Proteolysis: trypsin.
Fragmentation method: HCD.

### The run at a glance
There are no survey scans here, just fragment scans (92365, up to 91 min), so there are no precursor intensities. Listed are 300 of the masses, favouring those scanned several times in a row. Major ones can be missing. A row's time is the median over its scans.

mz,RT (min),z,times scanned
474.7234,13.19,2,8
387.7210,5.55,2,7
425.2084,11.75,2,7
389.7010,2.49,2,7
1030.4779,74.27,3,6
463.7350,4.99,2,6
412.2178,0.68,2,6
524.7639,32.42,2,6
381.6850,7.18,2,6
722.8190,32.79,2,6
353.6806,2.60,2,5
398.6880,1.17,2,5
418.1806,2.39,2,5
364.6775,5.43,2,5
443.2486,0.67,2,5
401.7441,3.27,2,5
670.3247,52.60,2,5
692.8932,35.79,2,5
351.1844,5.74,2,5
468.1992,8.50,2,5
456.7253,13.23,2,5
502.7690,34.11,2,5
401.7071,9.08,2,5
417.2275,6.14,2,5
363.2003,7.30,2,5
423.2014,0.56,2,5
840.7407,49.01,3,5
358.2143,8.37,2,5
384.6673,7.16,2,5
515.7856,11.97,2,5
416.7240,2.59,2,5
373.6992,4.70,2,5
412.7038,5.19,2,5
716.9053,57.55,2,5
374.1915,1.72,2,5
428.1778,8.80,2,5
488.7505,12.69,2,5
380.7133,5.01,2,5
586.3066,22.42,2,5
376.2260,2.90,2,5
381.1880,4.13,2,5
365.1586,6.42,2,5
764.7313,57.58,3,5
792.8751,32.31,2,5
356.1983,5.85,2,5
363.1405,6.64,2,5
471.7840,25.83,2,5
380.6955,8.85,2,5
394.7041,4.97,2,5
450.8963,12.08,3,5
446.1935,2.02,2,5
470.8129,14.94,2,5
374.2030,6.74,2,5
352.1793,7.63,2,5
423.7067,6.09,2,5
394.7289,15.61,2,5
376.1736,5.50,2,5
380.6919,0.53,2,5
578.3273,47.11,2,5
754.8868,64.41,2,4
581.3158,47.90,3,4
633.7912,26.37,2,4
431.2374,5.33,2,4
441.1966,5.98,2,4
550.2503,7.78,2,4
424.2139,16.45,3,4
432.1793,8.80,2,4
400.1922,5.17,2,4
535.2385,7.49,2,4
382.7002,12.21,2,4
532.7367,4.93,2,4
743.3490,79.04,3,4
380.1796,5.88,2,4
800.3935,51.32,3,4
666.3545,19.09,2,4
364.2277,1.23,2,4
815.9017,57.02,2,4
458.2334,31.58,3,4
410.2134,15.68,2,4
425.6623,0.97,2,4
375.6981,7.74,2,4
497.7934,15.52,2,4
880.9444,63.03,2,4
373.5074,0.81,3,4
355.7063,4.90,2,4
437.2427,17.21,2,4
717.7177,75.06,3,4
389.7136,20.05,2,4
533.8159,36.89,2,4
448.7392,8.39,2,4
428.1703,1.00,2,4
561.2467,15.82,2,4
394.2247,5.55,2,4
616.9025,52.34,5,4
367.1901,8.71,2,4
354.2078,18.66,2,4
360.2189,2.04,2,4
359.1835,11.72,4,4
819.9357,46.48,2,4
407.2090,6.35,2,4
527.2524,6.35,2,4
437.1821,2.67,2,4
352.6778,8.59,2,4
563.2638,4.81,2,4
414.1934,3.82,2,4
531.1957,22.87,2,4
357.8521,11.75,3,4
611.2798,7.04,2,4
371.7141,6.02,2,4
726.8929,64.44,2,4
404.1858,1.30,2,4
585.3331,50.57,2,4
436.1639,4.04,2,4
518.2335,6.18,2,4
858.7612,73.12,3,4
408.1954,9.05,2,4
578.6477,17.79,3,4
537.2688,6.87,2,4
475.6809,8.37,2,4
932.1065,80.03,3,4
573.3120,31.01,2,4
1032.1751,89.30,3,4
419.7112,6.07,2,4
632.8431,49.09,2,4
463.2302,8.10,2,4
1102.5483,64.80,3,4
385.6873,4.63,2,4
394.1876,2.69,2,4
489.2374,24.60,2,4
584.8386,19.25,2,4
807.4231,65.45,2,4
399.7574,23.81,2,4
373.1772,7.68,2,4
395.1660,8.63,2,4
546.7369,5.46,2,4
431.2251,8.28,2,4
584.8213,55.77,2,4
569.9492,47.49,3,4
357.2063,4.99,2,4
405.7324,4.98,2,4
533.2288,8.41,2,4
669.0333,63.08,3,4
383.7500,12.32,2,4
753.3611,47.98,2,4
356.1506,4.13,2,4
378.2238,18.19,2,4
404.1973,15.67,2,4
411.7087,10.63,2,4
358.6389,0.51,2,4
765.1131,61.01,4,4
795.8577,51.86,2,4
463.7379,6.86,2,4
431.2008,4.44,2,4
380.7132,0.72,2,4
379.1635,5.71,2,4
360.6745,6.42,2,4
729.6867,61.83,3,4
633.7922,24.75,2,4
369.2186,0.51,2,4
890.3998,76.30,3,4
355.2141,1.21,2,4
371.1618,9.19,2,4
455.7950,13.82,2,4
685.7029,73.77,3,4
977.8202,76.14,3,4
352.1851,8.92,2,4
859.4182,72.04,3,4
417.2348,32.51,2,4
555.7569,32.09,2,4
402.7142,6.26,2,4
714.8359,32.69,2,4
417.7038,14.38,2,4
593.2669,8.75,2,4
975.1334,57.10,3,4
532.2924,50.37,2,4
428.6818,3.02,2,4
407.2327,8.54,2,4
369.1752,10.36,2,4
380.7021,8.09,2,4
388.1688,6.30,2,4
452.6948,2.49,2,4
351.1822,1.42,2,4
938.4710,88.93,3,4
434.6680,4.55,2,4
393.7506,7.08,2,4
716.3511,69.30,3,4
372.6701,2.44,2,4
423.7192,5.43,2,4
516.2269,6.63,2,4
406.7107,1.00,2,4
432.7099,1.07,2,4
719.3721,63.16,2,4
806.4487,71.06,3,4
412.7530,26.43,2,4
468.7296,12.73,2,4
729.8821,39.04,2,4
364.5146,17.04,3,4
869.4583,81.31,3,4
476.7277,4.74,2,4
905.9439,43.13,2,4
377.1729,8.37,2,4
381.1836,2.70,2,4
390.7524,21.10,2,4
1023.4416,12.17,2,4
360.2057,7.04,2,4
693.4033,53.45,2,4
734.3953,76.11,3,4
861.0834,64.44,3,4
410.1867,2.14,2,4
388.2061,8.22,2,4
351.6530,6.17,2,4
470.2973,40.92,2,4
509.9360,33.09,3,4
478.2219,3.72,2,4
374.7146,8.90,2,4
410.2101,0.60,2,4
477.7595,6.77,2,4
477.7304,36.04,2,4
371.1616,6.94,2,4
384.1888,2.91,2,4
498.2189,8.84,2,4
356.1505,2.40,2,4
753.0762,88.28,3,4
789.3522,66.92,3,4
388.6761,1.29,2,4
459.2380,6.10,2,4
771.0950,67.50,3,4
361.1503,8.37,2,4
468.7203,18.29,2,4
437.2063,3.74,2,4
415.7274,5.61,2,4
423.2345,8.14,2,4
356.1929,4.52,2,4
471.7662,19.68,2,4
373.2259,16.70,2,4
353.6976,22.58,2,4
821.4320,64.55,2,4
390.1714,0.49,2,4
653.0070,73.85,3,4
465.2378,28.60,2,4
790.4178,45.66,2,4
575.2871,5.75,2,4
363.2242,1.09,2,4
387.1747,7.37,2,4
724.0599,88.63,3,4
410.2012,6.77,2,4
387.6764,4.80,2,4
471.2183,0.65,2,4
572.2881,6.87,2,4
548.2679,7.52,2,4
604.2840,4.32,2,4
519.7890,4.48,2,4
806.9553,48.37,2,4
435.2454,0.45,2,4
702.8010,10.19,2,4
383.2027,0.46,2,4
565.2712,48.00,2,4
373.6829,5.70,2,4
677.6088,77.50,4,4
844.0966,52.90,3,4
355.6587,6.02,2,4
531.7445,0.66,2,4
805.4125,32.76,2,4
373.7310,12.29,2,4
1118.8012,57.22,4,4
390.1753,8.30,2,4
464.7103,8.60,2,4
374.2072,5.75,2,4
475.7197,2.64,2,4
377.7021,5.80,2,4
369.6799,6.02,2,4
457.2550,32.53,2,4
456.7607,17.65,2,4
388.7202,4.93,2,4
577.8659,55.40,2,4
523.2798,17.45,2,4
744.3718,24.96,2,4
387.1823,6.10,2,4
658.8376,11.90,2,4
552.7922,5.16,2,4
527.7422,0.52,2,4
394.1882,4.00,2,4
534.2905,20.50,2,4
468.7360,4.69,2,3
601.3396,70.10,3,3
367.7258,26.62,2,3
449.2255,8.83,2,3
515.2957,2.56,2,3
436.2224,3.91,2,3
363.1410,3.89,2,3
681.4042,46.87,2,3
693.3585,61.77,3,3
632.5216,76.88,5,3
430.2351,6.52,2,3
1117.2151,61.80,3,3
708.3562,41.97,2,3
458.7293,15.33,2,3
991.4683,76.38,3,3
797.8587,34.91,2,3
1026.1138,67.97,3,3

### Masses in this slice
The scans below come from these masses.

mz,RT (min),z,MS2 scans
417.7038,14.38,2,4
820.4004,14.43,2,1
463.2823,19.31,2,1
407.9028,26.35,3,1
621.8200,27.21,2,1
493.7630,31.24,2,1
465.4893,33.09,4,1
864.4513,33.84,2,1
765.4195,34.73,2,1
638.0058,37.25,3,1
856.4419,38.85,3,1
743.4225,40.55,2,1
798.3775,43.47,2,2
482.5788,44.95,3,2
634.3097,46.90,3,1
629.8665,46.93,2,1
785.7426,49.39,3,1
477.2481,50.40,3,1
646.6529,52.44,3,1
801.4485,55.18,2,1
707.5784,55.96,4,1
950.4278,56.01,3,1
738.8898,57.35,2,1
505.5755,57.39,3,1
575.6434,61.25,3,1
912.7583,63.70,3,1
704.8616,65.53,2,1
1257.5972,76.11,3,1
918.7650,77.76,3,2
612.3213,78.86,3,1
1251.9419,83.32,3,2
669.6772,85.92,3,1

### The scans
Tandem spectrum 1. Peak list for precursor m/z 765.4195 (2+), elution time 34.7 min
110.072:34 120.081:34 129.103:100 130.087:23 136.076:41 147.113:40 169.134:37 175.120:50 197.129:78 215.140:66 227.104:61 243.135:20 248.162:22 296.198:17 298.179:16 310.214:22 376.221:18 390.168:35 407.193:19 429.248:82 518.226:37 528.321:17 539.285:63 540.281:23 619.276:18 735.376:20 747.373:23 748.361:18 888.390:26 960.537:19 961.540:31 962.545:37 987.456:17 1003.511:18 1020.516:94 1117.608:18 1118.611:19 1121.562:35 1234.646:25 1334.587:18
Candidate sequences: {"VPVLTPFTEENRK": "fairly confident"}
Assigned peaks: 120.081 -> imm F, 129.103 -> y1-H2O, 130.087 -> y1-NH3, 147.113 -> y1, 169.134 -> a2, 197.129 -> b2, 296.198 -> b3, 310.214 -> internal PVL, 1020.516 -> y8, 1121.562 -> y9, 1234.646 -> y10

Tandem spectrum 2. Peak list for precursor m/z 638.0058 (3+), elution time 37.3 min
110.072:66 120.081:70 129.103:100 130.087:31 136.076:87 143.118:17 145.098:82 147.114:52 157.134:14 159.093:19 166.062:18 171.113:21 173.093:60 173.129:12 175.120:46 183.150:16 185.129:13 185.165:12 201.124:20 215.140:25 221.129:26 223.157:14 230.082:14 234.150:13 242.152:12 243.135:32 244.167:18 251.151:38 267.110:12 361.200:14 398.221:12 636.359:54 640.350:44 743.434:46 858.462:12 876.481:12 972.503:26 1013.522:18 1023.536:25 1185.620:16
Candidate sequences: {"TALELAQNVNDPIEEKK": "fairly confident"}
Assigned peaks: 129.103 -> y1-H2O, 130.087 -> y1-NH3, 145.098 -> a2, 147.114 -> y1, 173.093 -> b2, 743.434 -> y6, 858.462 -> y7, 972.503 -> y8, 1185.620 -> y10

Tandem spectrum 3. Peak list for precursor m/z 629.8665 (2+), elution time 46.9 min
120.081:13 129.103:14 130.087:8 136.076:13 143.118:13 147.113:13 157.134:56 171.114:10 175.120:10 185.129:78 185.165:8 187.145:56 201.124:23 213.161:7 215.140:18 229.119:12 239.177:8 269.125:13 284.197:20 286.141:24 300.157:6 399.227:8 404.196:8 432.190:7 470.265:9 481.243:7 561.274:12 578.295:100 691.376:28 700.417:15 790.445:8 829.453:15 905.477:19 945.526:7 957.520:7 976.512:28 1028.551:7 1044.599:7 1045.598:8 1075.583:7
Candidate sequences: {"TIVDDLKVDLK": "fairly confident"}
Assigned peaks: 129.103 -> y1-H2O, 130.087 -> y1-NH3, 147.113 -> y1, 187.145 -> a2, 215.140 -> b2, 945.526 -> y8, 1044.599 -> y9, 1045.598 -> y9 isotope

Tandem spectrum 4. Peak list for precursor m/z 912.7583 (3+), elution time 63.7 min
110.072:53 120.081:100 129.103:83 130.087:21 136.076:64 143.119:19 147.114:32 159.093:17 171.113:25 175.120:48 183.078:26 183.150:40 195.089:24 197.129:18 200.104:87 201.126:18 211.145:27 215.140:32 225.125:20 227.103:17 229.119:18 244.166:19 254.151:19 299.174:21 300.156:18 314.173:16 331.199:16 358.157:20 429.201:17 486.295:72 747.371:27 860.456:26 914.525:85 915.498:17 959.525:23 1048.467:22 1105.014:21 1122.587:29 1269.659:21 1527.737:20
Candidate sequences: {"VAEEVIFGQDNVTTGASNDFMQVSR, carrying a sodium ion in place of a proton (+21.982 Da) at an undetermined site": "tentative"}
Assigned peaks: 120.081 -> imm F, 143.119 -> a2, 171.113 -> b2, 175.120 -> y1, 300.156 -> b3, 429.201 -> b4, 1048.467 -> y19²⁺, 1105.014 -> y20²⁺

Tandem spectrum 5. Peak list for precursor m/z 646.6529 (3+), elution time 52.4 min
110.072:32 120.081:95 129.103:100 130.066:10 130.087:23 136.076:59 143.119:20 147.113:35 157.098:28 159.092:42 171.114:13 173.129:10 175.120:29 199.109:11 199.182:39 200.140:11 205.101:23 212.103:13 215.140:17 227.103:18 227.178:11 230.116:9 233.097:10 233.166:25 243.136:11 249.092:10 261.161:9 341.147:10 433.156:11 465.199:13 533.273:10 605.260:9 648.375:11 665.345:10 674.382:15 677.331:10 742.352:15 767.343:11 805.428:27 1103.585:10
Candidate sequences: {"LFTAGIAHFYEGYYASK": "tentative"}
Assigned peaks: 110.072 -> imm H, 120.081 -> imm F, 129.103 -> y1-H2O, 130.087 -> y1-NH3, 136.076 -> imm Y, 147.113 -> y1, 212.103 -> internal TAG-H2O, 230.116 -> internal TAG, 233.166 -> a2, 261.161 -> b2, 674.382 -> b7, 1103.585 -> b10-H2O

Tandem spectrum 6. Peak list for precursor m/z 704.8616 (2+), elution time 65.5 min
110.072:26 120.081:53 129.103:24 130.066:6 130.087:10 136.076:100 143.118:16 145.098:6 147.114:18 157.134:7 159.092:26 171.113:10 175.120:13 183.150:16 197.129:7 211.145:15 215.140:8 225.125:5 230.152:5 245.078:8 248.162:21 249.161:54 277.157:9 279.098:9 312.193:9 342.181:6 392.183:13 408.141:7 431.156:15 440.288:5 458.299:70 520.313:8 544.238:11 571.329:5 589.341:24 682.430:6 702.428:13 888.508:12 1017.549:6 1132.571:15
Candidate sequences: {"LYDEWIMPLTK": "tentative", "LYDEWLMPLTK": "tentative"}
Assigned peaks (first sequence): 129.103 -> y1-H2O, 130.087 -> y1-NH3, 136.076 -> imm Y, 147.114 -> y1, 159.092 -> imm W, 183.150 -> internal PL-CO, 197.129 -> internal LT-H2O, 211.145 -> internal PL, 215.140 -> internal LT, 230.152 -> y2-H2O, 245.078 -> internal DE, 248.162 -> y2, 249.161 -> a2, 277.157 -> b2, 279.098 -> internal YD, 312.193 -> internal PLT, 392.183 -> b3, 408.141 -> internal YDE, 431.156 -> internal DEW, 440.288 -> y4-H2O, 458.299 -> y4, 571.329 -> y5-H2O, 589.341 -> y5, 702.428 -> y6, 888.508 -> y7, 1017.549 -> y8, 1132.571 -> y9

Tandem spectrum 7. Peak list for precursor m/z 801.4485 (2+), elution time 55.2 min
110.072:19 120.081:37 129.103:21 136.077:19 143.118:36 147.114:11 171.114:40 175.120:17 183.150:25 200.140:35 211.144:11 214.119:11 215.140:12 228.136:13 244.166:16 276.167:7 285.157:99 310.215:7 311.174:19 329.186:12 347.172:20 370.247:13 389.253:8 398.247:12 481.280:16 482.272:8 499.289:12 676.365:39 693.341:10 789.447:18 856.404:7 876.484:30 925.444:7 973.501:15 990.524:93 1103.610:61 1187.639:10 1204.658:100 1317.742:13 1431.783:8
Candidate sequences: {"AVNITINSIGTELTR": "confident"}
Assigned peaks: 143.118 -> a2, 171.114 -> b2, 175.120 -> y1, 200.140 -> internal NI-CO, 214.119 -> internal VN, 215.140 -> internal IT, 228.136 -> internal NI, 276.167 -> y2, 285.157 -> b3, 311.174 -> internal NIT-H2O, 329.186 -> internal NIT, 389.253 -> y3, 481.280 -> b5-H2O, 499.289 -> b5, 676.365 -> y6, 789.447 -> y7, 876.484 -> y8, 973.501 -> y9-NH3, 990.524 -> y9, 1103.610 -> y10, 1187.639 -> y11-NH3, 1204.658 -> y11, 1317.742 -> y12, 1431.783 -> y13

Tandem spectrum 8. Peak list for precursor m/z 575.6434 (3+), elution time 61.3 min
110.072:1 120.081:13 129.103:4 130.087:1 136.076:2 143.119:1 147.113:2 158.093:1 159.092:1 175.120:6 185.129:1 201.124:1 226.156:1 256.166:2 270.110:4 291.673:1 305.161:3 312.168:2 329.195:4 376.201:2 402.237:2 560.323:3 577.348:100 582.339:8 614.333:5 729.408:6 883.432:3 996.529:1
Candidate sequences: {"KEWGIPGDLFGT(-h2o)LPGR": "tentative"}
Assigned peaks: 120.081 -> imm F, 158.093 -> y1-NH3, 159.092 -> imm W, 175.120 -> y1, 270.110 -> internal PGD, 291.673 -> y6²⁺, 312.168 -> y3-NH3, 329.195 -> y3, 582.339 -> y6, 614.333 -> b5, 729.408 -> y7, 883.432 -> b8, 996.529 -> b9

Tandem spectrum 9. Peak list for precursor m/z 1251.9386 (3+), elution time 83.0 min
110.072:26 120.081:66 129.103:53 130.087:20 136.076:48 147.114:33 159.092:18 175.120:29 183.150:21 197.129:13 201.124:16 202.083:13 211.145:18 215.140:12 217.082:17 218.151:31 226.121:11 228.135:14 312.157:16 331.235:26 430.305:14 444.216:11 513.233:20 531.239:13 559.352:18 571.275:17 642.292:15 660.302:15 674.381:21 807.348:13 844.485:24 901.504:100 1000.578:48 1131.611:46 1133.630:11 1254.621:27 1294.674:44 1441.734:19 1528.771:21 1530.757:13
Candidate sequences: {"ESINSFQGVLDGKYDDLSEQSFYMVGGIDEVIAK": "fairly confident"}
Assigned peaks: 120.081 -> imm F, 129.103 -> y1-H2O, 130.087 -> y1-NH3, 136.076 -> imm Y, 147.114 -> y1, 201.124 -> y2-NH3, 202.083 -> internal NS, 217.082 -> b2, 218.151 -> y2, 228.135 -> internal IN, 312.157 -> b3-H2O, 331.235 -> y3, 430.305 -> y4, 444.216 -> b4, 513.233 -> b5-H2O, 531.239 -> b5, 559.352 -> y5, 660.302 -> b6-H2O, 674.381 -> y6, 844.485 -> y8, 901.504 -> y9, 1000.578 -> y10, 1131.611 -> y11, 1294.674 -> y12, 1441.734 -> y13, 1528.771 -> y14

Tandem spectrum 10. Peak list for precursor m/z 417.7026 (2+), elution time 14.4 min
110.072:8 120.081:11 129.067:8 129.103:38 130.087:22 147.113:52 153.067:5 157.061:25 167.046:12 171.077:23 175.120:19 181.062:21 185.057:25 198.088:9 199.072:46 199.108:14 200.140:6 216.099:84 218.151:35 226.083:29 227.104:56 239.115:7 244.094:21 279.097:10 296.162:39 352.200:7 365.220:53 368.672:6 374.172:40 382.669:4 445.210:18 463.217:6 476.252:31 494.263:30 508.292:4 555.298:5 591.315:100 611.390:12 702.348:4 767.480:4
Candidate sequences: {"NEPEFAK": "confident"}
Assigned peaks: 120.081 -> imm F, 129.103 -> y1-H2O, 130.087 -> y1-NH3, 147.113 -> y1, 199.108 -> internal EP-CO, 200.140 -> y2-H2O, 216.099 -> a2, 218.151 -> y2, 226.083 -> b2-H2O, 227.104 -> internal EP, 244.094 -> b2, 296.162 -> y5²⁺, 365.220 -> y3, 374.172 -> internal PEF, 445.210 -> internal PEFA, 476.252 -> y4-H2O, 494.263 -> y4, 591.315 -> y5, 702.348 -> y6-H2O

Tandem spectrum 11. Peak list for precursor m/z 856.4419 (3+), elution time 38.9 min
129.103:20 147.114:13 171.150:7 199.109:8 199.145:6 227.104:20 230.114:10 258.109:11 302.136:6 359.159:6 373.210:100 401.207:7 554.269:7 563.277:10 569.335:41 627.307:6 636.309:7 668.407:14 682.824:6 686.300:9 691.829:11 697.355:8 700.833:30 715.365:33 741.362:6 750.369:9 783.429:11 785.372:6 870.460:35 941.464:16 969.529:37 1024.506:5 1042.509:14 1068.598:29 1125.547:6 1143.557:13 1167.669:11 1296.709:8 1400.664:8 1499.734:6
Candidate sequences: not identified

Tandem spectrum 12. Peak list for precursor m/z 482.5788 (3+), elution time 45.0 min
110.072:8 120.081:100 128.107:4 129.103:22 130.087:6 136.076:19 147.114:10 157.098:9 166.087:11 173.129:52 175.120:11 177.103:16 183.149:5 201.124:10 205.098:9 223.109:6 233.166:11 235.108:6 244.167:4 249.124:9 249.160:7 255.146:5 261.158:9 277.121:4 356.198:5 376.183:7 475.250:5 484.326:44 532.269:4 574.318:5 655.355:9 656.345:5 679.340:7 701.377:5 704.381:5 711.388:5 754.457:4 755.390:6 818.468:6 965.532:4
Candidate sequences: {"FGFEFGTLRPM(ox)K": "fairly confident"}
Assigned peaks: 120.081 -> imm F, 129.103 -> y1-H2O, 130.087 -> y1-NH3, 147.114 -> y1, 177.103 -> a2, 205.098 -> b2, 277.121 -> y2-NH3, 754.457 -> y7-CH4SO, 818.468 -> y7, 965.532 -> y8

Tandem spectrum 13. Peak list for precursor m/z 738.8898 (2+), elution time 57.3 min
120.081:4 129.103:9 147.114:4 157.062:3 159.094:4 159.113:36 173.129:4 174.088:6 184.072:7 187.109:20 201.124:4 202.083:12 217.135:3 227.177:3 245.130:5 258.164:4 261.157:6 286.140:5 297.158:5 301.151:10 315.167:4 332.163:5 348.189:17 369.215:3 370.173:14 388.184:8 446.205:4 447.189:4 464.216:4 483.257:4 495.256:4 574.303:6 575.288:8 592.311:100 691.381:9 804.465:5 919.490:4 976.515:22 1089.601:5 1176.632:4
Candidate sequences: {"SVNSLGDLVPFSNK": "confident"}
Assigned peaks: 120.081 -> imm F, 129.103 -> y1-H2O, 147.114 -> y1, 159.113 -> a2, 173.129 -> internal SL-CO, 174.088 -> internal NS-CO, 184.072 -> internal NS-H2O, 187.109 -> b2, 201.124 -> internal SL, 202.083 -> internal NS, 217.135 -> internal PF-CO, 245.130 -> internal PF, 261.157 -> y2, 286.140 -> internal LGD, 297.158 -> internal NSL-H2O, 301.151 -> b3, 315.167 -> internal NSL, 332.163 -> internal PFS, 348.189 -> y3, 370.173 -> b4-H2O, 388.184 -> b4, 446.205 -> internal PFSN, 483.257 -> b5-H2O, 495.256 -> y4, 574.303 -> y5-H2O, 575.288 -> y5-NH3, 592.311 -> y5, 691.381 -> y6, 804.465 -> y7, 919.490 -> y8, 976.515 -> y9, 1089.601 -> y10, 1176.632 -> y11

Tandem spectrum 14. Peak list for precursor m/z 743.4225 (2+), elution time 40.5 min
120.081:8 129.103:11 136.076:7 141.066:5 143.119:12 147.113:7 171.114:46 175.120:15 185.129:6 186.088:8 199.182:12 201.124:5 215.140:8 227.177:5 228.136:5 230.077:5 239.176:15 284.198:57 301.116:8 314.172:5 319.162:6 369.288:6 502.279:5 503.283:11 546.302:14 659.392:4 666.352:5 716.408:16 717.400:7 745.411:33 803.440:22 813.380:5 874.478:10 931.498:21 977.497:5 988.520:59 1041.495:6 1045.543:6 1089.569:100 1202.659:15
Candidate sequences: {"VALITGGASGIGAATAR": "confident"}
Assigned peaks: 143.119 -> a2, 171.114 -> b2, 175.120 -> y1, 185.129 -> internal AL, 186.088 -> internal GGA, 199.182 -> internal LI-CO, 215.140 -> internal IT, 227.177 -> internal LI, 228.136 -> internal GIG, 284.198 -> b3, 546.302 -> y6, 659.392 -> y7, 716.408 -> y8, 803.440 -> y9, 874.478 -> y10, 931.498 -> y11, 988.520 -> y12, 1089.569 -> y13, 1202.659 -> y14

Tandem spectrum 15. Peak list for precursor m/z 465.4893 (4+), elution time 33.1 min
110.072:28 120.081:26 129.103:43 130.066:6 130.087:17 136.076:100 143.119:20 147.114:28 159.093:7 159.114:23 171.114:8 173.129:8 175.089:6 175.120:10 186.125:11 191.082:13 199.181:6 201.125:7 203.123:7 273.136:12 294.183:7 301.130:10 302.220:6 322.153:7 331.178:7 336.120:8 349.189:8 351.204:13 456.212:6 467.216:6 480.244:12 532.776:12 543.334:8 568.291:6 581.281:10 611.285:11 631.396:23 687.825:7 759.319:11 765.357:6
Candidate sequences: {"ISVGKPEHTDALMEGFK": "confident"}
Assigned peaks: 110.072 -> imm H, 120.081 -> imm F, 129.103 -> y1-H2O, 130.087 -> y1-NH3, 147.114 -> y1, 173.129 -> a2, 201.125 -> b2, 294.183 -> y2, 351.204 -> y3, 480.244 -> y4, 532.776 -> b10²⁺, 568.291 -> b11²⁺, 611.285 -> y5, 687.825 -> y12²⁺

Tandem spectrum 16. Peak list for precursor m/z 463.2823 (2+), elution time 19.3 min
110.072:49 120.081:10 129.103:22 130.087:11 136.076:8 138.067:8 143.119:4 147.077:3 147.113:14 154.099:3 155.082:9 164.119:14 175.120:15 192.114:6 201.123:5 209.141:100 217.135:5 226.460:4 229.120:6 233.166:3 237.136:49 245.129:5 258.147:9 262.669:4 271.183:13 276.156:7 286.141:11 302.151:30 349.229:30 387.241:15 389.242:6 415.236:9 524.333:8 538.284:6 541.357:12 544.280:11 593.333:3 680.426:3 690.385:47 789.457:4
Candidate sequences: {"LDGVLRPR": "fairly confident"}
Assigned peaks: 175.120 -> y1, 201.123 -> a2, 229.120 -> b2, 258.147 -> a3, 262.669 -> y4-NH3²⁺, 271.183 -> y4²⁺, 286.141 -> b3, 349.229 -> y6²⁺, 524.333 -> y4-NH3, 541.357 -> y4, 680.426 -> y6-NH3
Likely also present: HVPGFIEK/2 at m/z 463.76, with 147.113 -> y1, 237.136 -> b2, 276.156 -> y2, 389.242 -> y3, 593.333 -> y5, 690.385 -> y6, 789.457 -> y7

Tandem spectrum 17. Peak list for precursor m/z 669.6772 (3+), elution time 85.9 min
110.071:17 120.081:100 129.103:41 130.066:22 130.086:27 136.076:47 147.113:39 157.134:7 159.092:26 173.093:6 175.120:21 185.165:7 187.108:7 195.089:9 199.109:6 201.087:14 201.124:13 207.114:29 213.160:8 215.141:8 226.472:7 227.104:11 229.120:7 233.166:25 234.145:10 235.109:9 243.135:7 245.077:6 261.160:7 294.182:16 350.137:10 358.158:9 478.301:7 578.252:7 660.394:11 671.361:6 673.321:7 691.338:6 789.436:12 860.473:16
Candidate sequences: {"SFDIDLLEDVAEAELISK": "confident"}
Assigned peaks: 120.081 -> imm F, 129.103 -> y1-H2O, 130.086 -> y1-NH3, 147.113 -> y1, 173.093 -> internal AE-CO, 201.087 -> internal AE, 201.124 -> internal IS, 207.114 -> a2, 215.141 -> internal LE-CO, 229.120 -> internal DI, 234.145 -> y2, 235.109 -> b2, 243.135 -> internal LE, 245.077 -> internal ED, 350.137 -> b3, 578.252 -> b5, 660.394 -> y6, 673.321 -> b6-H2O, 691.338 -> b6, 789.436 -> y7, 860.473 -> y8

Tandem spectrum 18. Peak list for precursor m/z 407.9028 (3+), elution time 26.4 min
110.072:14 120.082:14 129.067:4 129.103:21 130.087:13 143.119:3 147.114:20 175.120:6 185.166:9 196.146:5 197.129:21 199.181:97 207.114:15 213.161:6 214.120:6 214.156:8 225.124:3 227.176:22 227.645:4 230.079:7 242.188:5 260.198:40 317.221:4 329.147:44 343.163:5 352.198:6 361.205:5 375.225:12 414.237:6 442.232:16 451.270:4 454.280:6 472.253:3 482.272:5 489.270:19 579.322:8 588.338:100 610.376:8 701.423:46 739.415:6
Candidate sequences: {"QLQIEGVHGIK": "confident"}
Assigned peaks: 110.072 -> imm H, 129.103 -> y1-H2O, 130.087 -> y1-NH3, 147.114 -> y1, 214.156 -> a2, 225.124 -> b2-NH3, 227.645 -> y4²⁺, 242.188 -> y2-H2O, 260.198 -> y2, 317.221 -> y3, 352.198 -> b3-H2O, 361.205 -> y7-H2O²⁺, 454.280 -> y4, 482.272 -> y9-NH3²⁺, 610.376 -> y6, 739.415 -> y7

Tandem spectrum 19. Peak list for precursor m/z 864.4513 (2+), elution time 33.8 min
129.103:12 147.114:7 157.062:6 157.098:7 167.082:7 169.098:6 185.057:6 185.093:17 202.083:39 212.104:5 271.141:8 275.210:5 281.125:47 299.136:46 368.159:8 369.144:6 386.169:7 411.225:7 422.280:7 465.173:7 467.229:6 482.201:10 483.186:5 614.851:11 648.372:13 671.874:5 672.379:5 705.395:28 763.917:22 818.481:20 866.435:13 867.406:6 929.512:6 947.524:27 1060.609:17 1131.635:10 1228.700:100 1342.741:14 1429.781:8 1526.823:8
Candidate sequences: {"SNPSNPAIELGPEFKK": "confident"}
Assigned peaks: 129.103 -> y1-H2O, 147.114 -> y1, 157.098 -> internal PS-CO, 167.082 -> internal PS-H2O, 169.098 -> internal PA, 185.057 -> b2-NH3, 185.093 -> internal PS, 202.083 -> b2, 212.104 -> internal NP, 271.141 -> a3, 275.210 -> y2, 281.125 -> b3-H2O, 299.136 -> b3, 368.159 -> b4-H2O, 369.144 -> b4-NH3, 386.169 -> b4, 411.225 -> internal PAIE, 422.280 -> y3, 467.229 -> internal PSNPA, 482.201 -> b5-H2O, 483.186 -> b5-NH3, 614.851 -> y11²⁺, 648.372 -> y5, 671.874 -> y12²⁺, 672.379 -> y12²⁺ isotope, 705.395 -> y6, 763.917 -> y14²⁺, 818.481 -> y7, 929.512 -> y8-H2O, 947.524 -> y8, 1060.609 -> y9, 1131.635 -> y10, 1228.700 -> y11, 1342.741 -> y12, 1429.781 -> y13, 1526.823 -> y14

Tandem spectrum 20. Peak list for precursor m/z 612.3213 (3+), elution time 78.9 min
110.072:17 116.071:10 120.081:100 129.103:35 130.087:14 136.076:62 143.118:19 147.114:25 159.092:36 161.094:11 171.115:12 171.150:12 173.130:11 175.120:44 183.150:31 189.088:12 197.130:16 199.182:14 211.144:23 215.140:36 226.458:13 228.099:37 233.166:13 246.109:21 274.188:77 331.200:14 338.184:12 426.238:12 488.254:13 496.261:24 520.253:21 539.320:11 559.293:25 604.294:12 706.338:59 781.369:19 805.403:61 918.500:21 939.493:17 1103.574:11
Candidate sequences: {"STGLPLYNAIVWMDVR": "confident"}
Assigned peaks: 136.076 -> imm Y, 143.118 -> internal GL-CO, 159.092 -> imm W, 161.094 -> a2, 171.115 -> internal GL, 175.120 -> y1, 183.150 -> internal LP-CO, 189.088 -> b2, 211.144 -> internal LP, 228.099 -> b3-H2O, 246.109 -> b3, 274.188 -> y2, 488.254 -> internal PLYN, 520.253 -> y4, 559.293 -> internal PLYNA, 706.338 -> y5, 805.403 -> y6, 918.500 -> y7, 1103.574 -> y9

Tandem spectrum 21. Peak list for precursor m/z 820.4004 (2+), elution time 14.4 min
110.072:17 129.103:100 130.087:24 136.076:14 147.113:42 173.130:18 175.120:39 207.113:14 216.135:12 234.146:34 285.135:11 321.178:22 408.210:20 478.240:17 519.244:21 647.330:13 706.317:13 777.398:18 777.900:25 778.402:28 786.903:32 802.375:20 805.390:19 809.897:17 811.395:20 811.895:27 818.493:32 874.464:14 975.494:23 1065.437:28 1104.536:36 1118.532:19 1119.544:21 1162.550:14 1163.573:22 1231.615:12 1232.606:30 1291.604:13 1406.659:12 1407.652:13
Candidate sequences: {"AYSRPTEGLEQSSSK": "confident"}
Assigned peaks: 129.103 -> y1-H2O, 130.087 -> y1-NH3, 136.076 -> imm Y, 147.113 -> y1, 207.113 -> a2, 216.135 -> y2-H2O, 234.146 -> y2, 321.178 -> y3, 408.210 -> y4, 478.240 -> b4, 519.244 -> y5-NH3, 778.402 -> y7, 805.390 -> b7, 811.395 -> precursor-H2O²⁺, 811.895 -> precursor-NH3²⁺, 975.494 -> b9, 1104.536 -> b10, 1232.606 -> b11, 1406.659 -> b13, 1407.652 -> b13 isotope

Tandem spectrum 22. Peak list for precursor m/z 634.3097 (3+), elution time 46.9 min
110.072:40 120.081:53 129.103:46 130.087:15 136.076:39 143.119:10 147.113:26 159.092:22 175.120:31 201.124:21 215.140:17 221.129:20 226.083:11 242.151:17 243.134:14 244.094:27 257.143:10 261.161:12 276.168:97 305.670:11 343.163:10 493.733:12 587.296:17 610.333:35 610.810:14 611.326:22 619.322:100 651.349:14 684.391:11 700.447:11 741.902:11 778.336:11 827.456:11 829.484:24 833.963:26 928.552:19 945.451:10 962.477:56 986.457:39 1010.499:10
Candidate sequences: {"APDPYYAPPYGVPPPGSR": "tentative"}
Assigned peaks: 136.076 -> imm Y, 175.120 -> y1, 257.143 -> y5²⁺, 305.670 -> y6²⁺, 610.333 -> y6, 778.336 -> b7

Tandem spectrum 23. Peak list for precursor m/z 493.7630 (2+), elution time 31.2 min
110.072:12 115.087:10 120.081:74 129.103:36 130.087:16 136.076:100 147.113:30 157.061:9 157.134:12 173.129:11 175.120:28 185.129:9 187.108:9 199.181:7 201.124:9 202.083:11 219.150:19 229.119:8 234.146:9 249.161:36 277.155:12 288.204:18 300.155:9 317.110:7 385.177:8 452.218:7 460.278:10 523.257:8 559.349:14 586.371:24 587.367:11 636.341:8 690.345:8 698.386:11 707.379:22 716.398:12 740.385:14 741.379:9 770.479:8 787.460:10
Candidate sequences: {"VFYETLSK": "fairly confident"}
Assigned peaks: 120.081 -> imm F, 129.103 -> y1-H2O, 130.087 -> y1-NH3, 136.076 -> imm Y, 147.113 -> y1, 219.150 -> a2, 234.146 -> y2, 740.385 -> y6

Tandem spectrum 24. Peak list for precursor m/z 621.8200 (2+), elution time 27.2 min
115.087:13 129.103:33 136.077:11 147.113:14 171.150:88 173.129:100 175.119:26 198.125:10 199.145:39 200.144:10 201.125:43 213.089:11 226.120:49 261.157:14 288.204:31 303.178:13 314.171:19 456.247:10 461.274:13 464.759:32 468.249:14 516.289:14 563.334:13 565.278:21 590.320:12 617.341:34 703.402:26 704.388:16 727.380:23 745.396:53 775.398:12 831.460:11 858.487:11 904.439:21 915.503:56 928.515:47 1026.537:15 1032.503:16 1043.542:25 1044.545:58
Candidate sequences: {"LPQEATAEDLR": "fairly confident"}
Assigned peaks: 175.119 -> y1, 288.204 -> y2, 468.249 -> b4, 565.278 -> y10²⁺, 775.398 -> y7, 904.439 -> y8, 1032.503 -> y9

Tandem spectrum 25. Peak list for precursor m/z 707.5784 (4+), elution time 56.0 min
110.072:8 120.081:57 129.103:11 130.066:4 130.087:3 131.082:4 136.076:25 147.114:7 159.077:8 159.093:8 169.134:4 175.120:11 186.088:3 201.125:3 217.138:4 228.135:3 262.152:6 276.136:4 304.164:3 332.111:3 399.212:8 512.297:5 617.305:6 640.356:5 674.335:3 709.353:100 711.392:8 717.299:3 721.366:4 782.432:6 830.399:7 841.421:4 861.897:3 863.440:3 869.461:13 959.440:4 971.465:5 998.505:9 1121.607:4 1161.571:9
Candidate sequences: {"ASSEDLNLFQFNDGQYESAAQLHSR": "confident"}
Assigned peaks: 110.072 -> imm H, 120.081 -> imm F, 131.082 -> a2, 136.076 -> imm Y, 159.077 -> b2, 175.120 -> y1, 186.088 -> internal GQ, 228.135 -> internal LN, 262.152 -> y2, 276.136 -> internal FQ, 332.111 -> internal SED, 399.212 -> y3, 512.297 -> y4, 640.356 -> y5, 711.392 -> y6, 782.432 -> y7, 830.399 -> b8, 861.897 -> y15²⁺, 869.461 -> y8, 998.505 -> y9, 1161.571 -> y10

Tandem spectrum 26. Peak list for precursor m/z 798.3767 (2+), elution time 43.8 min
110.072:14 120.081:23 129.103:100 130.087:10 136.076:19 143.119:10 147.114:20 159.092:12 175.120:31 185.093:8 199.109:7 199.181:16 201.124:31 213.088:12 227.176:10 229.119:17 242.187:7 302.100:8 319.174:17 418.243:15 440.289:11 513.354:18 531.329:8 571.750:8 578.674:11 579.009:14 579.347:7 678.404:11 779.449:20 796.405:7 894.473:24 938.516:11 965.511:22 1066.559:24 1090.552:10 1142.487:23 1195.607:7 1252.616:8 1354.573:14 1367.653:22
Candidate sequences: {"VEDGETADTFIVSGR": "leaning", "VEDGETADTFLVSGR": "doubtful"}
Assigned peaks (first sequence): 120.081 -> imm F, 175.120 -> y1, 201.124 -> a2, 229.119 -> b2, 302.100 -> internal EDG, 319.174 -> y3, 418.243 -> y4, 531.329 -> y5, 678.404 -> y6, 779.449 -> y7, 894.473 -> y8, 965.511 -> y9, 1066.559 -> y10, 1195.607 -> y11, 1252.616 -> y12, 1367.653 -> y13

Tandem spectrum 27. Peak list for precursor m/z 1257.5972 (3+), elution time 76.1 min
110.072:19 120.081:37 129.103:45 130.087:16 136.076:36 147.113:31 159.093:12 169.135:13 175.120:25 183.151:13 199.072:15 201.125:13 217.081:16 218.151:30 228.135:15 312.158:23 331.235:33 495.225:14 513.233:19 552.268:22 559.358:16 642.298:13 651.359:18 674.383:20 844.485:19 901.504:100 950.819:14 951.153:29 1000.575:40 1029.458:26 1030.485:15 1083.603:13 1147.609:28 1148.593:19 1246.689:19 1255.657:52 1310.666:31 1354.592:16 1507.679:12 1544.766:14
Candidate sequences: {"ESINSFQGVLDGKYDDLSEQSFYM(ox)VGGIDEVIAK selected as M+1": "fairly confident"}
Assigned peaks: 120.081 -> imm F, 129.103 -> y1-H2O, 130.087 -> y1-NH3, 136.076 -> imm Y, 147.113 -> y1, 199.072 -> b2-H2O, 201.125 -> y2-NH3, 217.081 -> b2, 218.151 -> y2, 228.135 -> internal IN, 312.158 -> b3-H2O, 331.235 -> y3, 513.233 -> b5-H2O, 674.383 -> y6, 844.485 -> y8, 901.504 -> y9, 1000.575 -> y10, 1147.609 -> y11, 1310.666 -> y12, 1544.766 -> y14

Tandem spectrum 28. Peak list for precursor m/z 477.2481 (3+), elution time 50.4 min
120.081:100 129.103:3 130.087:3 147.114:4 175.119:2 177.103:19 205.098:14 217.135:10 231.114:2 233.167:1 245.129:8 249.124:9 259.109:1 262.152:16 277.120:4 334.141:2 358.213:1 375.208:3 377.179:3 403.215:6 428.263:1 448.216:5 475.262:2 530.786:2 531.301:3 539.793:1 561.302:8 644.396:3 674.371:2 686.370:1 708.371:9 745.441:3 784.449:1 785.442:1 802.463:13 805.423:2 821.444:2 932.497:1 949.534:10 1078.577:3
Against scan 12, this peptide measures about 15.99 Da lighter. The peaks in common include that scan's b2 and y1. Shifted by that mass: that scan's y7 to 802.463, y8 to 949.534.
Candidate sequences: {"FGFEFGTLRPMK": "confident"}
Assigned peaks: 120.081 -> imm F, 129.103 -> y1-H2O, 130.087 -> y1-NH3, 147.114 -> y1, 177.103 -> a2, 205.098 -> b2, 249.124 -> internal FE-CO, 259.109 -> internal FE-H2O, 277.120 -> internal FE, 334.141 -> internal GFE, 375.208 -> y3, 428.263 -> internal GTLR, 530.786 -> y9-H2O²⁺, 539.793 -> y9²⁺, 644.396 -> y5, 745.441 -> y6, 784.449 -> y7-H2O, 785.442 -> y7-NH3, 802.463 -> y7, 949.534 -> y8, 1078.577 -> y9

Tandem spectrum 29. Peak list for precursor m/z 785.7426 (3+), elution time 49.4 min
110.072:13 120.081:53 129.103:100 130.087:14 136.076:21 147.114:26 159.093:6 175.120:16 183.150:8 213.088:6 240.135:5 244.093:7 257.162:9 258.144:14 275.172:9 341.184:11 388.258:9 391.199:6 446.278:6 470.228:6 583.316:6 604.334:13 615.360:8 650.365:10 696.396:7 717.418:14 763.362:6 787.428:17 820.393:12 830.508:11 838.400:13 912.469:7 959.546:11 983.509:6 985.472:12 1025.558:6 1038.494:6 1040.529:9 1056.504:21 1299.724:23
Candidate sequences: {"KFDTSTGSFAPDKEILTELQK": "fairly confident"}
Assigned peaks: 120.081 -> imm F, 129.103 -> y1-H2O, 130.087 -> y1-NH3, 147.114 -> y1, 257.162 -> y2-H2O, 258.144 -> y2-NH3, 275.172 -> y2, 341.184 -> internal PDK, 388.258 -> y3, 391.199 -> b3, 470.228 -> internal PDKE, 583.316 -> internal PDKEI, 696.396 -> internal PDKEIL, 1040.529 -> y19²⁺

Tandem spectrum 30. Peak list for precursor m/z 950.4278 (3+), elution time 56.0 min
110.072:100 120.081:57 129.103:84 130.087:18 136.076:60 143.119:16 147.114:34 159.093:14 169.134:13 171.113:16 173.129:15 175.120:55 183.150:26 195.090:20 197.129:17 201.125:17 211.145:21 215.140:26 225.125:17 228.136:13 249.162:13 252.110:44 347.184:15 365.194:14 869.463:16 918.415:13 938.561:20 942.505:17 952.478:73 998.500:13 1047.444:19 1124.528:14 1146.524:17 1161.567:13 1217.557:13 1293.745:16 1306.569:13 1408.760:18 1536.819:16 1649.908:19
Candidate sequences: {"ASSEDLNLFQFNDGQYESAAQLHSR with a sodium ion in place of a proton (+21.982 Da) (unlocalised)": "tentative"}
Assigned peaks: 110.072 -> imm H, 120.081 -> imm F, 136.076 -> imm Y, 175.120 -> y1, 869.463 -> y8, 998.500 -> y9, 1161.567 -> y10

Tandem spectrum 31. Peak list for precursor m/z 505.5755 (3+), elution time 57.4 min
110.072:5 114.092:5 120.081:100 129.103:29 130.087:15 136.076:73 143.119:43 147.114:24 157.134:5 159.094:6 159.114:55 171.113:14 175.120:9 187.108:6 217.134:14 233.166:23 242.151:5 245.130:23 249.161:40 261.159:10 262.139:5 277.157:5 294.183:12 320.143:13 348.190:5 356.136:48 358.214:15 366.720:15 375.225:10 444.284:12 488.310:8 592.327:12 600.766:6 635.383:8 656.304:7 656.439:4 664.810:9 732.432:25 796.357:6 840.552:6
Candidate sequences: {"SVNSLGDLVPFSNK and a calcium ion in place of two protons (+37.947 Da), position not fixed by the fragments": "tentative"}
Assigned peaks: 120.081 -> imm F, 129.103 -> y1-H2O, 130.087 -> y1-NH3, 147.114 -> y1, 159.114 -> a2, 187.108 -> b2, 261.159 -> y2, 348.190 -> y3, 656.304 -> y12-NH3²⁺, 664.810 -> y12²⁺

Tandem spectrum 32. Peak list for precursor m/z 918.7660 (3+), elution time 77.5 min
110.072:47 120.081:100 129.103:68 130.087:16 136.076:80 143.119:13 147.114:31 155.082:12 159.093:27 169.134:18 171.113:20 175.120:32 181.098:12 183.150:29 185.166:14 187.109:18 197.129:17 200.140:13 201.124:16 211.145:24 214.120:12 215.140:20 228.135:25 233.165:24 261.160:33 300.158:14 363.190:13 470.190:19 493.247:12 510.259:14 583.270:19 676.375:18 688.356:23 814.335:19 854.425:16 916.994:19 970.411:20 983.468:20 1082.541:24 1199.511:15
Candidate sequences: {"NPEEIPWGETGADYIVESTGVFTDK": "fairly confident"}
Assigned peaks: 120.081 -> imm F, 129.103 -> y1-H2O, 130.087 -> y1-NH3, 136.076 -> imm Y, 147.114 -> y1, 159.093 -> imm W, 363.190 -> y3, 470.190 -> b4, 510.259 -> y4, 583.270 -> b5, 854.425 -> y8, 983.468 -> y9, 1082.541 -> y10

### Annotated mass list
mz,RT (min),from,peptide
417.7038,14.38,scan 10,NEPEFAK
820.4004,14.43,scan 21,AYSRPTEGLEQSSSK
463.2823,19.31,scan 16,LDGVLRPR
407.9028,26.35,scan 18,QLQIEGVHGIK
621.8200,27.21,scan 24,LPQEATAEDLR
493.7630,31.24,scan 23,VFYETLSK
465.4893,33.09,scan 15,ISVGKPEHTDALMEGFK
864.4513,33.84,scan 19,SNPSNPAIELGPEFKK
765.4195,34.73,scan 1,VPVLTPFTEENRK
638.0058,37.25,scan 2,TALELAQNVNDPIEEKK
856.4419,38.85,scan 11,unassigned
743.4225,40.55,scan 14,VALITGGASGIGAATAR
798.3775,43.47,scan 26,VEDGETADTFIVSGR (I or L uncertain)
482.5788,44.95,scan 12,FGFEFGTLRPM(ox)K
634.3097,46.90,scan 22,APDPYYAPPYGVPPPGSR (uncertain)
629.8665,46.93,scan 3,TIVDDLKVDLK
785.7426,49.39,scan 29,KFDTSTGSFAPDKEILTELQK
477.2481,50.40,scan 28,FGFEFGTLRPMK
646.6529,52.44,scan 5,LFTAGIAHFYEGYYASK (uncertain)
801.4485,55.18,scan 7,AVNITINSIGTELTR
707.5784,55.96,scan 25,ASSEDLNLFQFNDGQYESAAQLHSR
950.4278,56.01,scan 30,"ASSEDLNLFQFNDGQYESAAQLHSR and a sodium ion in place of a proton (+21.982 Da), position not fixed by the fragments (only a guess)"
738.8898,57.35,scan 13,SVNSLGDLVPFSNK
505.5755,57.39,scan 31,"SVNSLGDLVPFSNK, carrying a calcium ion in place of two protons (+37.947 Da) at an undetermined site (only a guess)"
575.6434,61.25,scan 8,KEWGIPGDLFGT(-h2o)LPGR (only a guess)
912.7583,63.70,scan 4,VAEEVIFGQDNVTTGASNDFMQVSR with a sodium ion in place of a proton (+21.982 Da); the site is not settled (only a guess)
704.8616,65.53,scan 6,LYDEWIMPLTK (I or L uncertain)
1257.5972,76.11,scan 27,ESINSFQGVLDGKYDDLSEQSFYM(ox)VGGIDEVIAK selected as M+1
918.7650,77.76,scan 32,NPEEIPWGETGADYIVESTGVFTDK
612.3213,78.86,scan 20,STGLPLYNAIVWMDVR
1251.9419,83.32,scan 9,ESINSFQGVLDGKYDDLSEQSFYMVGGIDEVIAK
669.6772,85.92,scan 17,SFDIDLLEDVAEAELISK